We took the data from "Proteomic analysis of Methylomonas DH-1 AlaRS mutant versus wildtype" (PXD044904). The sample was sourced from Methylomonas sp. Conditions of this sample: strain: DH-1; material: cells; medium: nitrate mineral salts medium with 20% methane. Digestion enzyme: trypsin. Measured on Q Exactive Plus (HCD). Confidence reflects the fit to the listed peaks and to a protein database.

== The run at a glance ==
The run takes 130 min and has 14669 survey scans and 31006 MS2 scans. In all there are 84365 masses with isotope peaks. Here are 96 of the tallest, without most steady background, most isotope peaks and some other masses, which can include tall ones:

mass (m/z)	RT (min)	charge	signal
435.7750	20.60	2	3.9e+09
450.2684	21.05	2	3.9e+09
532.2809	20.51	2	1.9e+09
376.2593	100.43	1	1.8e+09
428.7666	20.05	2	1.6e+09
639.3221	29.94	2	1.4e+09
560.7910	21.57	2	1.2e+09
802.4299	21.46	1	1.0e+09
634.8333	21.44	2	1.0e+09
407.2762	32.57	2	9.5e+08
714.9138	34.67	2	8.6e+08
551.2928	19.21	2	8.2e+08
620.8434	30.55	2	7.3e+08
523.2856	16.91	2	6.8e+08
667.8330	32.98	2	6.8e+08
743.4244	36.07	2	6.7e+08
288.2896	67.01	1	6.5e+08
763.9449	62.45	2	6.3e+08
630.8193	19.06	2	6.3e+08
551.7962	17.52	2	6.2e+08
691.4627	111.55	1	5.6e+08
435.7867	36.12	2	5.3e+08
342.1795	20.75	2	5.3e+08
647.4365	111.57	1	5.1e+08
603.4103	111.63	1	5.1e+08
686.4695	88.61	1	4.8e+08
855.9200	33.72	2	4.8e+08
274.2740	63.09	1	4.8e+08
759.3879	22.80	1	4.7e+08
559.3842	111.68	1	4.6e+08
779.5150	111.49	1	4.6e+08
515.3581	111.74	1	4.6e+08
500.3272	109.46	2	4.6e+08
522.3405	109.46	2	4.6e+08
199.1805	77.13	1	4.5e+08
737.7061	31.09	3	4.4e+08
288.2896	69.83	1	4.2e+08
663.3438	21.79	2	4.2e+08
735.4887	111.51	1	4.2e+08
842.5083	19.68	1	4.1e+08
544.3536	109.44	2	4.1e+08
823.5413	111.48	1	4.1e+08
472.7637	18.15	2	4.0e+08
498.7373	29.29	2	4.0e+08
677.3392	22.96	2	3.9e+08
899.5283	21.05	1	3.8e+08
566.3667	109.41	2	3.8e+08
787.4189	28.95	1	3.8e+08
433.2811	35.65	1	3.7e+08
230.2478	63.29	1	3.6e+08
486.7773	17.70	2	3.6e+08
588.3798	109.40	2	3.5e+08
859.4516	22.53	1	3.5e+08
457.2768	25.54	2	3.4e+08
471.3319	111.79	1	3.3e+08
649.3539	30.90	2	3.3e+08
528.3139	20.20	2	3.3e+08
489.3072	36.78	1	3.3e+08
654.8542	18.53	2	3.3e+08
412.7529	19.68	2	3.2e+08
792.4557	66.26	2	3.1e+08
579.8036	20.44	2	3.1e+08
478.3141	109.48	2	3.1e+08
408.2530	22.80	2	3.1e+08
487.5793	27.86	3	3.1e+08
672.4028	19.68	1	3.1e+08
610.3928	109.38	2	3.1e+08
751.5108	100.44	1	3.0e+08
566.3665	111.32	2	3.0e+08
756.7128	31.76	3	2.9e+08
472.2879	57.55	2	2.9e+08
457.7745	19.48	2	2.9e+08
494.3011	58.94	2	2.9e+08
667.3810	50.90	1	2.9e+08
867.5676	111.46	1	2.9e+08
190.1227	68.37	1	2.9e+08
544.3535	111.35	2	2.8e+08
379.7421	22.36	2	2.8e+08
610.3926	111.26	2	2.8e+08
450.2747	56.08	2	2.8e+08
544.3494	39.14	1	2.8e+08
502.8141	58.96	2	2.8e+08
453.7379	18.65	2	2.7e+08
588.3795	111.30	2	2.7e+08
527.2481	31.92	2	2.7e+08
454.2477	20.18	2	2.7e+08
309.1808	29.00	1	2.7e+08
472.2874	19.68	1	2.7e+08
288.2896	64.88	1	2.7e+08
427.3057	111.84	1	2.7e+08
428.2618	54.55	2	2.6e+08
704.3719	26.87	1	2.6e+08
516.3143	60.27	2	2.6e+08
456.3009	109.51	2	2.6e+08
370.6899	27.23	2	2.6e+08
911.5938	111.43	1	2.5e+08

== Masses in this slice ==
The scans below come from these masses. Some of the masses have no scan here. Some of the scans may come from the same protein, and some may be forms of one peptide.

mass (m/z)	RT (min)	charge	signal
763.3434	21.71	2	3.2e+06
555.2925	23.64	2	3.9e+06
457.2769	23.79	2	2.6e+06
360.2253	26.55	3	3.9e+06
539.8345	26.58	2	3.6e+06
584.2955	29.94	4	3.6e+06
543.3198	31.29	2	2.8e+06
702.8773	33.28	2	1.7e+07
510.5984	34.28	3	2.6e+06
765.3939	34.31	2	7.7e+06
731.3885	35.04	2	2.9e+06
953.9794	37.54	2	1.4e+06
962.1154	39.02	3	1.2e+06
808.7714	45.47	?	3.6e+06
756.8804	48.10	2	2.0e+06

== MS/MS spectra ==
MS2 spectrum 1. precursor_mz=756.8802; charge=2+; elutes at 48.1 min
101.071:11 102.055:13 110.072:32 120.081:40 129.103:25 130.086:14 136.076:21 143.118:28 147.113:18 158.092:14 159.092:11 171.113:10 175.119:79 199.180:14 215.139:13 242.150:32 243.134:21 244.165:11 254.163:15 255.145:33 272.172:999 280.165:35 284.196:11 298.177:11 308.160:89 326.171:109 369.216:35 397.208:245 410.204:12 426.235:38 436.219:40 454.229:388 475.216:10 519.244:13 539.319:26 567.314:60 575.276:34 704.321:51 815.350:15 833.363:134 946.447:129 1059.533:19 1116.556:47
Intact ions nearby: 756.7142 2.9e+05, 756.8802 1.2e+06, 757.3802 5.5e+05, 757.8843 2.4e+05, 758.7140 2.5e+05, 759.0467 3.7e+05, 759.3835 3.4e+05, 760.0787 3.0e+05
Plausible peptides:
1) [Gln->pyro-Glu]-QTLAGLIEETSDPR (0.99)
Explained peaks: 272.172 y2, 454.229 b5, 397.208 b4, 833.363 y7, 946.447 y8, 326.171 b3, 308.160 b3-H2O, 175.119 y1, 567.314 b6, 704.321 y6, 1116.556 y10, 436.219 b5-H2O, 426.235 a5, 369.216 a4, 575.276 y5, 255.145 y2-NH3, 242.150 LAG internal, 143.118 GL-CO internal, 539.319 a6, 243.134 IE internal, 1059.533 y9, 815.350 y7-H2O, 254.163 y2-H2O, 158.092 y1-NH3, 215.139 TL internal, 102.055 imm(E), 298.177 a3, 101.071 imm(Q), 284.196 GLI internal, 171.113 GL internal

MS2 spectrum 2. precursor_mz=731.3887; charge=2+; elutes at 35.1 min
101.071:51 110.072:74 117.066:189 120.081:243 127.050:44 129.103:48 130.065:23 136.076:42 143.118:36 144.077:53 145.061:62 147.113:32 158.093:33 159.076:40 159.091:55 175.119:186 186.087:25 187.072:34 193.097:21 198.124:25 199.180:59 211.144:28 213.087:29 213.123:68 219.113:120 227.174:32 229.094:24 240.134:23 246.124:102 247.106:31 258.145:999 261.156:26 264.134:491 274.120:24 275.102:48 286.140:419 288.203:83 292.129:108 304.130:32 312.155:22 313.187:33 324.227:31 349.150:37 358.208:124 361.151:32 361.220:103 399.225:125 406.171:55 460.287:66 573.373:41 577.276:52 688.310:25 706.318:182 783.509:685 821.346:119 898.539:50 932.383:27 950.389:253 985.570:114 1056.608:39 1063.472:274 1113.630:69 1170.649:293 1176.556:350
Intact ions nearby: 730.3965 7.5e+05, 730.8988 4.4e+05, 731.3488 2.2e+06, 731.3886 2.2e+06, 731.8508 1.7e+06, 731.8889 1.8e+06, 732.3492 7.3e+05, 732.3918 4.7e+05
Plausible peptides:
1) [Carbamidomethyl]-SFGGASDPLLVSVR (0.85)
Explained peaks: 783.509 y7, 264.134 a2, 1170.649 y12, 120.081 imm(F), 117.066 a1, 175.119 y1, 985.570 y9, 292.129 b2, 361.220 y3, 1113.630 y11, 460.287 y4, 145.061 b1, 406.171 b4, 898.539 y8, 573.373 y5, 1056.608 y10, 349.150 b3, 158.093 y1-NH3, 324.227 PLL internal, 186.087 GGA internal, 274.120 b2-H2O

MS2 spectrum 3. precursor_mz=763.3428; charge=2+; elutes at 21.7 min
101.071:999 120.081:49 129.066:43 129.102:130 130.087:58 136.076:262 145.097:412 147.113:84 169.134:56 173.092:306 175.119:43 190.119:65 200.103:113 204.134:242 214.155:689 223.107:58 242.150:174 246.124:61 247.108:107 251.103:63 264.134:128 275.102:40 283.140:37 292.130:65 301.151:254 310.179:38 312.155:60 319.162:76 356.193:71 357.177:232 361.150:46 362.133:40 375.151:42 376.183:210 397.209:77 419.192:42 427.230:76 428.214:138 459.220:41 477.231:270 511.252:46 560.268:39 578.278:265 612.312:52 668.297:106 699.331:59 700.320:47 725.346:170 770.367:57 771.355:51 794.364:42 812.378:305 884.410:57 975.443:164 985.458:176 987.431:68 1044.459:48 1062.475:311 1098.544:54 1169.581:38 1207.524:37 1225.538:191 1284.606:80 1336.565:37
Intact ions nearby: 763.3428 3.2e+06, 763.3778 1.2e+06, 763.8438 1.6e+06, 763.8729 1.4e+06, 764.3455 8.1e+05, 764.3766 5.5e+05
Plausible peptides:
1) TAQYSYSFTTGDGK (0.99)
Explained peaks: 101.071 imm(Q), 145.097 a2, 1062.475 y10, 173.092 b2, 812.378 y8, 477.231 y5, 578.278 y6, 136.076 imm(Y), 301.151 b3, 204.134 y2, 376.183 y4, 1225.538 y11, 725.346 y7, 975.443 y9, 129.102 y1-H2O, 264.134 QY-CO internal, 200.103 AQ internal, 668.297 y12-H2O^2, 147.113 y1, 319.162 y3, 292.130 QY internal, 251.103 YS internal, 130.087 y1-NH3, 223.107 YS-CO internal, 120.081 imm(F), 1044.459 y10-H2O, 375.151 TTGD internal, 794.364 y8-H2O, 459.220 y5-H2O, 560.268 y6-H2O, 283.140 b3-H2O, 1207.524 b11, 1336.565 y12-NH3

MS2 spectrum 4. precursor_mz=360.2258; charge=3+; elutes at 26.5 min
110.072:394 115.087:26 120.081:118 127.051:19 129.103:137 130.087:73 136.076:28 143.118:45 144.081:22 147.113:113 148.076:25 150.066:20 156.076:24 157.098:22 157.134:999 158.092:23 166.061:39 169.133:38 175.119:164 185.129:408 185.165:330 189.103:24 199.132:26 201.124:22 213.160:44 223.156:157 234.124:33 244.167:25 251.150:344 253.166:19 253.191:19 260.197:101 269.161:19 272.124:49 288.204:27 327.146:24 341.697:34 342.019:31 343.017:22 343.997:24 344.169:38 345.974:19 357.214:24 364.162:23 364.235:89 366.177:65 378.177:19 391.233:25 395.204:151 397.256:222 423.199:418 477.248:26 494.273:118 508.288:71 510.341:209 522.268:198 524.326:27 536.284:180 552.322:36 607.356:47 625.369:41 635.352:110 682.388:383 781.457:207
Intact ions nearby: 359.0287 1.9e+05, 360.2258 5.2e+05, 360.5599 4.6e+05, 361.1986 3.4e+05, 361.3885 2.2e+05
Plausible peptides:
1) LAIVGDIHIK (0.99)
Explained peaks: 157.134 a2, 423.199 GDIH internal, 185.129 b2, 110.072 imm(H), 682.388 y6, 251.150 IH internal, 185.165 IV-CO internal, 397.256 y3, 510.341 y4, 781.457 y7, 223.156 IH-CO internal, 129.103 y1-H2O, 147.113 y1, 260.197 y2, 364.235 IHI internal, 130.087 y1-NH3, 366.177 DIH internal, 272.124 VGD internal, 607.356 y5-H2O, 213.160 IV internal, 625.369 y5, 341.697 y6^2, 199.132 y3^2, 391.233 y7^2, 157.098 VG internal

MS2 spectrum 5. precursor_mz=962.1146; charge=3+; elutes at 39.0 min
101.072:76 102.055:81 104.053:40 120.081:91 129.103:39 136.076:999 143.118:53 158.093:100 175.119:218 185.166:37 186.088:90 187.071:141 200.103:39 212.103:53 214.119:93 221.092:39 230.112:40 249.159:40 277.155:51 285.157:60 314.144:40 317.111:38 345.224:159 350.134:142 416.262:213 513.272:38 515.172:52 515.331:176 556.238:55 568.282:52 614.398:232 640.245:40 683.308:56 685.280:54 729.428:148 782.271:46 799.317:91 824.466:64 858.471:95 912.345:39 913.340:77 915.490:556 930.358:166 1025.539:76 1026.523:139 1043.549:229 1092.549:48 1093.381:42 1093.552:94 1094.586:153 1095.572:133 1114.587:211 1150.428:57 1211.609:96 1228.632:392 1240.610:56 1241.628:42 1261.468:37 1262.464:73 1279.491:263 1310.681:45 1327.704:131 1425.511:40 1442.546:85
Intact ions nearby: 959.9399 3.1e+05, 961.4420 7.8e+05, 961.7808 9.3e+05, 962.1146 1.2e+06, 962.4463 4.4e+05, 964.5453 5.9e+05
Plausible peptides:
1) NPGTGENEMYGEYLVNAQGEDVVAGIR via the M+2 peak (0.98)
Explained peaks: 136.076 imm(Y), 915.490 y9, 1228.632 y12, 1279.491 b12, 614.398 y6, 1043.549 y10, 175.119 y1, 416.262 y4, 1114.587 y11, 515.331 y5, 930.358 b9, 345.224 y3, 729.428 y7, 350.134 YGE internal, 187.071 GE internal, 1026.523 y10-NH3, 1327.704 y13, 158.093 y1-NH3, 1211.609 y12-NH3, 858.471 y8, 214.119 VN internal, 799.317 b8, 186.088 NA internal, 1442.546 b13, 102.055 imm(E), 913.340 b9-NH3, 101.072 imm(Q), 1025.539 y10-H2O, 1262.464 b12-NH3, 285.157 VNA internal, 556.238 b6, 212.103 b2, 277.155 YL internal, 1310.681 y13-NH3, 314.144 NAQ internal, 104.053 imm(M), 1425.511 b13-NH3, 249.159 YL-CO internal, 221.092 YG internal, 912.345 b9-H2O, 200.103 AQ internal, 513.272 y10-H2O^2, 1261.468 b12-H2O

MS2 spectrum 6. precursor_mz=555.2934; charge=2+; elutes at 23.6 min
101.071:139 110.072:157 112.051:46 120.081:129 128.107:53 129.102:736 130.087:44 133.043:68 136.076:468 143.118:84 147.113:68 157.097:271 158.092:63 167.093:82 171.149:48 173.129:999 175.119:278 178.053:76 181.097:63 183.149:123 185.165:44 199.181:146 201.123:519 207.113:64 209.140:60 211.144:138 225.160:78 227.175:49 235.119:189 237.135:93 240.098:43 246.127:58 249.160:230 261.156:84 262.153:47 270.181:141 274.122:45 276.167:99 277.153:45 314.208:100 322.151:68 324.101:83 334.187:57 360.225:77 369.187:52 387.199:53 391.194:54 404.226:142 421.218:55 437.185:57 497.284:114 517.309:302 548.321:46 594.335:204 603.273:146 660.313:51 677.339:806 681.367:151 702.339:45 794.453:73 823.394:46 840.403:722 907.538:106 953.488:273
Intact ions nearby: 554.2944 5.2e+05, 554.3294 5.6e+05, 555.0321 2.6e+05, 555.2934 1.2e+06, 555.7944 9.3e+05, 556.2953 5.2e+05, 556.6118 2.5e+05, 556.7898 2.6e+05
Plausible peptides:
1) GVLYC[Carbamidomethyl]LQTR (0.99)
Explained peaks: 677.339 y5, 129.102 a2, 840.403 y6, 136.076 imm(Y), 517.309 y4, 175.119 y1, 953.488 y7, 157.097 b2, 249.160 LY-CO internal, 404.226 y3, 270.181 b3, 101.071 imm(Q), 276.167 y2, 324.101 YC[Carbamidomethyl] internal, 133.043 imm(C(cam)), 158.092 y1-NH3, 246.127 C[Carbamidomethyl]L-CO internal, 437.185 LYC[Carbamidomethyl] internal, 387.199 y3-NH3, 660.313 y5-NH3, 277.153 LY internal, 274.122 C[Carbamidomethyl]L internal

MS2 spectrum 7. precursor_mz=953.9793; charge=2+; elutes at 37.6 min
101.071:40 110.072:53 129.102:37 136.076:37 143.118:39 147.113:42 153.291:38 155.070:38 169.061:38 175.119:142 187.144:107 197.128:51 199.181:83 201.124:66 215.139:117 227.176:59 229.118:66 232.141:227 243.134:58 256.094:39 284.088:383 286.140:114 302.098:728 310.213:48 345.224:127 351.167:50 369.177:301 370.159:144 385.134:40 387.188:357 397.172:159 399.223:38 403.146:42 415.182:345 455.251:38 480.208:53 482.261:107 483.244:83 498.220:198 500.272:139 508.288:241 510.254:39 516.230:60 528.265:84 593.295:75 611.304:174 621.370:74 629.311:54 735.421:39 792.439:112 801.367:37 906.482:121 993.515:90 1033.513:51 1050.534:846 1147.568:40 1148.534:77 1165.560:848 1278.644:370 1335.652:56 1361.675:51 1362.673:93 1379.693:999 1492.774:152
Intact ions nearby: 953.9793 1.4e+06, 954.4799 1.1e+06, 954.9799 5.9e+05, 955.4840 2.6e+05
Plausible peptides:
1) EGDLITIDGSNGNIYLGR (0.99)
Explained peaks: 1379.693 y13, 1165.560 y11, 1050.534 y10, 302.098 b3, 284.088 b3-H2O, 1278.644 y12, 387.188 a4, 415.182 b4, 508.288 y4, 232.141 y2, 611.304 b6-H2O, 397.172 b4-H2O, 1492.774 y14, 175.119 y1, 500.272 a5, 345.224 y3, 906.482 y8, 215.139 IT internal, 286.140 GDL internal, 792.439 y7, 187.144 IT-CO internal, 1362.673 y13-NH3, 993.515 y9, 528.265 b5, 199.181 LI-CO internal, 1148.534 y11-NH3, 621.370 y5, 201.124 DL-CO internal, 229.118 DL internal, 227.176 LI internal, 629.311 b6, 197.128 IT-H2O internal, 1361.675 y13-H2O, 1033.513 y10-NH3, 510.254 b5-H2O, 735.421 y6, 169.061 b2-H2O, 399.223 GDLI internal, 136.076 imm(Y)

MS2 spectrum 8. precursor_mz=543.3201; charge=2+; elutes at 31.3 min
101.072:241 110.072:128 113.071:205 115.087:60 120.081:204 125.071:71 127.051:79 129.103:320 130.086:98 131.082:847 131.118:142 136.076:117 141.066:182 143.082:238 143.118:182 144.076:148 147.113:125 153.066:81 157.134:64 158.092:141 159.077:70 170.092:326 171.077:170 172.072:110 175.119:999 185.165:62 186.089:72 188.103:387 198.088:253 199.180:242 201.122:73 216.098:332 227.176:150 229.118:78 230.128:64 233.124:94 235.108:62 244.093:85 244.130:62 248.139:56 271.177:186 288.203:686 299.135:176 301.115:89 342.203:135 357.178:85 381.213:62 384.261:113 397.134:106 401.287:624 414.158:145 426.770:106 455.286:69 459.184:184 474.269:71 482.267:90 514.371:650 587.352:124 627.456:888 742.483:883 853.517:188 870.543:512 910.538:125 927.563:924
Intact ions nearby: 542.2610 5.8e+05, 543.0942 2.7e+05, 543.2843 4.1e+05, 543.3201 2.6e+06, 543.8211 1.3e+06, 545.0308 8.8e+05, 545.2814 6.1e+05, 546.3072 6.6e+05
Plausible peptides:
1) [Carbamidomethyl]-TGQDLILLR (0.90)
Explained peaks: 175.119 y1, 927.563 y8, 627.456 y5, 742.483 y6, 131.082 a1, 288.203 y2, 514.371 y4, 401.287 y3, 870.543 y7, 188.103 a2, 216.098 b2, 198.088 b2-H2O, 199.180 LI-CO internal, 101.072 imm(Q), 853.517 y7-NH3, 271.177 y2-NH3, 459.184 b4, 227.176 LI internal, 158.092 y1-NH3, 342.203 DLI internal, 910.538 y8-NH3, 384.261 y3-NH3, 426.770 y7-H2O^2, 301.115 GQD internal, 357.178 QDL internal, 244.093 QD internal, 229.118 DL internal, 201.122 DL-CO internal, 186.089 GQ internal, 159.077 b1, 455.286 DLIL internal

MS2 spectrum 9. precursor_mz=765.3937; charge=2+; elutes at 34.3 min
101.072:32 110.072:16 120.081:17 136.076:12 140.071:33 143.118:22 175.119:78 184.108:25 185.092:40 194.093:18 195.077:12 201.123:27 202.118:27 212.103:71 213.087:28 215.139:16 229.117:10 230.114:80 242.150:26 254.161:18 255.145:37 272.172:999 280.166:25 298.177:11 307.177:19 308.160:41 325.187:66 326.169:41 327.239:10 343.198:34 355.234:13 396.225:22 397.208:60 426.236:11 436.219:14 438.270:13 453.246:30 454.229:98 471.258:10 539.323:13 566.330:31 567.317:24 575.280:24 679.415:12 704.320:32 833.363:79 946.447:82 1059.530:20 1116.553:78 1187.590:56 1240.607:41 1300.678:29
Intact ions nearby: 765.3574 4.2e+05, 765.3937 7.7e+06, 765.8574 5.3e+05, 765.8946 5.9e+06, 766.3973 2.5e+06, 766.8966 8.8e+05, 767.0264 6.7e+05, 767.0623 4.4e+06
Against scan 1, this peptide measures about 17.03 Da heavier. Shared peaks include scan 1's y1, y2, y5, y6, y7, y8, y9 and y10. Shifted by that mass: scan 1's b3 to 343.198, b5 to 471.258.
Plausible peptides:
1) QTLAGLIEETSDPR (0.99)
Explained peaks: 272.172 y2, 454.229 b5-NH3, 946.447 y8, 230.114 b2, 833.363 y7, 1116.553 y10, 175.119 y1, 212.103 b2-H2O, 325.187 b3-H2O, 397.208 b4-NH3, 1187.590 y11, 326.169 b3-NH3, 1240.607 b12-H2O, 255.145 y2-NH3, 343.198 b3, 704.320 y6, 101.072 a1, 566.330 b6-H2O, 453.246 b5-H2O, 1300.678 y12, 213.087 b2-NH3, 202.118 a2, 242.150 LAG internal, 567.317 b6-NH3, 575.280 y5, 396.225 b4-H2O, 1059.530 y9, 254.161 y2-H2O, 215.139 TL internal, 355.234 LAGL internal, 679.415 b7-H2O, 471.258 b5

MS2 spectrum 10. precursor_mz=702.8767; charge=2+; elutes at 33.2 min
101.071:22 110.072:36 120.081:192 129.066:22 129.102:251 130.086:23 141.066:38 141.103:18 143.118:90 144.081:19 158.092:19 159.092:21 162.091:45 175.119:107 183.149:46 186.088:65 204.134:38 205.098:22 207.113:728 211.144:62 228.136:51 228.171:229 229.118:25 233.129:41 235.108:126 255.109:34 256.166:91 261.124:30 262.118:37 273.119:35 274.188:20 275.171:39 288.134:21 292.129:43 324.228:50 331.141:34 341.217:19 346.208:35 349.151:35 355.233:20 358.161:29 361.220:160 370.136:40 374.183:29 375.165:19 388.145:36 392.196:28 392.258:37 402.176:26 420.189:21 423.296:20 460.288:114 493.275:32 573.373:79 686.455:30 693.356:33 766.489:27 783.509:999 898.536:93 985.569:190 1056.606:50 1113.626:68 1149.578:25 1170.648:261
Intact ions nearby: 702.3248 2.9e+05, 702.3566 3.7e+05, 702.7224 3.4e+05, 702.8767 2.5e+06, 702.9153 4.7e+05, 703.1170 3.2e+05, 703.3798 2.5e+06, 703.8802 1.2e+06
Relative to scan 2, the neutral mass is about 57.02 Da lighter. Shared peaks include that scan's y4, y5, y7, y8, y9, y10, y11 and y12. Moved by the same mass: scan 2's b2 to 235.108, b3 to 292.129, b4 to 349.151.
Plausible peptides:
1) SFGGASDPLLVSVR (0.99)
Explained peaks: 783.509 y7, 207.113 a2, 1170.648 y12, 120.081 imm(F), 985.569 y9, 361.220 y3, 235.108 b2, 460.288 y4, 175.119 y1, 898.536 y8, 573.373 y5, 1113.626 y11, 186.088 GGA internal, 211.144 PL internal, 1056.606 y10, 324.228 PLL internal, 183.149 PL-CO internal, 292.129 b3, 392.258 y7^2, 262.118 FGG internal, 273.119 GGAS internal, 349.151 b4, 331.141 b4-H2O, 686.455 y6, 392.196 a5, 766.489 y7-NH3, 402.176 b5-H2O, 205.098 FG internal, 129.066 GA internal, 101.071 GA-CO internal, 420.189 b5, 423.296 PLLV internal, 274.188 y2, 158.092 y1-NH3

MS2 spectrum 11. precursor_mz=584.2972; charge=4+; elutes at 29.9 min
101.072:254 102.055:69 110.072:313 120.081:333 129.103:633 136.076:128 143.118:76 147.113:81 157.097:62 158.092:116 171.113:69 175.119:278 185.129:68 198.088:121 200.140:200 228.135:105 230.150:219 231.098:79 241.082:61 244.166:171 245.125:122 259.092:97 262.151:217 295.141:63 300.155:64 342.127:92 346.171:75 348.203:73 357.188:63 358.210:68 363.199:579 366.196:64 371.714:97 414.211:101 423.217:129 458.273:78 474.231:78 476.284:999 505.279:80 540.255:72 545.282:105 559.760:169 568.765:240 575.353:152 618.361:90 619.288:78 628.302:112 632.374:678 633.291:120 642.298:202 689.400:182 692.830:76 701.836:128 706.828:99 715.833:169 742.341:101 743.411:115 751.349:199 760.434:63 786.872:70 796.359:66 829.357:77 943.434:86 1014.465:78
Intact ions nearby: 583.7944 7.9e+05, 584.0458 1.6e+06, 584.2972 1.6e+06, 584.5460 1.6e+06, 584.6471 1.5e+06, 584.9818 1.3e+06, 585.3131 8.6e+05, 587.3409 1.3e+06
Plausible peptides:
1) EETKPEDIHGFFAAQGVLTSR via the M+2 peak (0.99)
Explained peaks: 476.284 y4, 632.374 y6, 129.103 GV-CO internal, 363.199 y3, 120.081 imm(F), 110.072 imm(H), 175.119 y1, 101.072 imm(Q), 568.765 b10^2, 230.150 TK internal, 262.151 y2, 642.298 b11^2, 751.349 b13^2, 715.833 b12^2, 559.760 b10-H2O^2, 575.353 y5, 245.125 y2-NH3, 633.291 b11-H2O^2, 158.092 y1-NH3, 743.411 y7-NH3, 742.341 b13-H2O^2, 706.828 b12-H2O^2, 371.714 y7-H2O^2, 259.092 b2, 342.127 b3-H2O, 231.098 a2, 458.273 y4-H2O, 829.357 b7, 346.171 y3-NH3, 540.255 b9^2, 786.872 b14^2, 102.055 a1, 760.434 y7, 157.097 GV internal, 241.082 b2-H2O

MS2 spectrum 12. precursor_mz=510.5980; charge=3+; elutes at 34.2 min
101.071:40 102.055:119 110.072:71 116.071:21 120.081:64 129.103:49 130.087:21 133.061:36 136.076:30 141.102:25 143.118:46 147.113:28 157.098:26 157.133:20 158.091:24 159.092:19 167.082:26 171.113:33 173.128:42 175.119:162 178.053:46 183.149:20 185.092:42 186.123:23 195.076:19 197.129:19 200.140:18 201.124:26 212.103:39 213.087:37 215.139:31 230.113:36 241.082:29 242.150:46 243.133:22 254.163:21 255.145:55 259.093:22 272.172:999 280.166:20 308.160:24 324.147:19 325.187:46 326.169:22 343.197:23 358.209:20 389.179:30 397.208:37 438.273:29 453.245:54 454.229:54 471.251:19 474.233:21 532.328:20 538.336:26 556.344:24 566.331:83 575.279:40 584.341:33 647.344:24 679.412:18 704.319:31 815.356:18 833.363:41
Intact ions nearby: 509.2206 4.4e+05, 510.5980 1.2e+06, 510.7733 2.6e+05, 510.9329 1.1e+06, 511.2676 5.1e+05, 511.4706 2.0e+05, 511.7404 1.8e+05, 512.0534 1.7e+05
Same neutral mass as scan 9, in a different charge state and at about the same time. Shared peaks include that scan's b2, b3, b5, y1, y2, y5, y6 and y7.
Plausible peptides:
1) QTLAGLIEETSDPR (0.99)
Explained peaks: 272.172 y2, 175.119 y1, 102.055 imm(E), 566.331 b6-H2O, 255.145 y2-NH3, 454.229 b5-NH3, 453.245 b5-H2O, 242.150 LAG internal, 143.118 GL-CO internal, 325.187 b3-H2O, 833.363 y7, 101.071 a1, 575.279 y5, 212.103 b2-H2O, 213.087 b2-NH3, 397.208 b4-NH3, 230.113 b2, 584.341 b6, 171.113 GL internal, 215.139 TL internal, 704.319 y6, 241.082 EE-H2O internal, 158.091 y1-NH3, 556.344 a6, 343.197 b3, 243.133 IE internal, 326.169 b3-NH3, 259.093 EE internal, 254.163 y2-H2O, 474.233 y4, 471.251 b5, 197.129 TL-H2O internal, 679.412 b7-H2O, 815.356 y7-H2O

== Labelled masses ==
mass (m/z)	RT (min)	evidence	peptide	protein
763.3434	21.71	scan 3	TAQYSYSFTTGDGK	Pyruvate, phosphate dikinase (A0A291IK81)
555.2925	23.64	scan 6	GVLYC[Carbamidomethyl]LQTR	Pyruvate, phosphate dikinase (A0A291IK81)
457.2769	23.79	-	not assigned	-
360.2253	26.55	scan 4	LAIVGDIHIK	Pyruvate, phosphate dikinase (A0A291IK81)
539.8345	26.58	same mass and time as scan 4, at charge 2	LAIVGDIHIK	Pyruvate, phosphate dikinase (A0A291IK81)
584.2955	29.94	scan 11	EETKPEDIHGFFAAQGVLTSR via the M+2 peak	Pyruvate, phosphate dikinase (A0A291IK81)
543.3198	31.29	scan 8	[Carbamidomethyl]-TGQDLILLR	Pyruvate, phosphate dikinase (A0A291IK81)
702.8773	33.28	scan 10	SFGGASDPLLVSVR	Pyruvate, phosphate dikinase (A0A291IK81)
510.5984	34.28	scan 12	QTLAGLIEETSDPR	Pyruvate, phosphate dikinase (A0A291IK81)
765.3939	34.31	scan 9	QTLAGLIEETSDPR	Pyruvate, phosphate dikinase (A0A291IK81)
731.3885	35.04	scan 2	[Carbamidomethyl]-SFGGASDPLLVSVR	Pyruvate, phosphate dikinase (A0A291IK81)
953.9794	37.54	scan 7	EGDLITIDGSNGNIYLGR	Pyruvate, phosphate dikinase (A0A291IK81)
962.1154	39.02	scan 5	NPGTGENEMYGEYLVNAQGEDVVAGIR via the M+2 peak	Pyruvate, phosphate dikinase (A0A291IK81)
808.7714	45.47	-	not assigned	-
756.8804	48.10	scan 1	[Gln->pyro-Glu]-QTLAGLIEETSDPR	Pyruvate, phosphate dikinase (A0A291IK81)

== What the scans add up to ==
- Scans 1, 2, 3, 4, 5, 6, 7, 8, 9, 10, 11 and 12: 9 peptides of Pyruvate, phosphate dikinase (A1356_02005, A0A291IK81, Methylomonas koyamae). These scans cover residues 2-15, 79-92, 114-127, 261-287, 330-338, 419-448 and 481-508 of its 913 residues.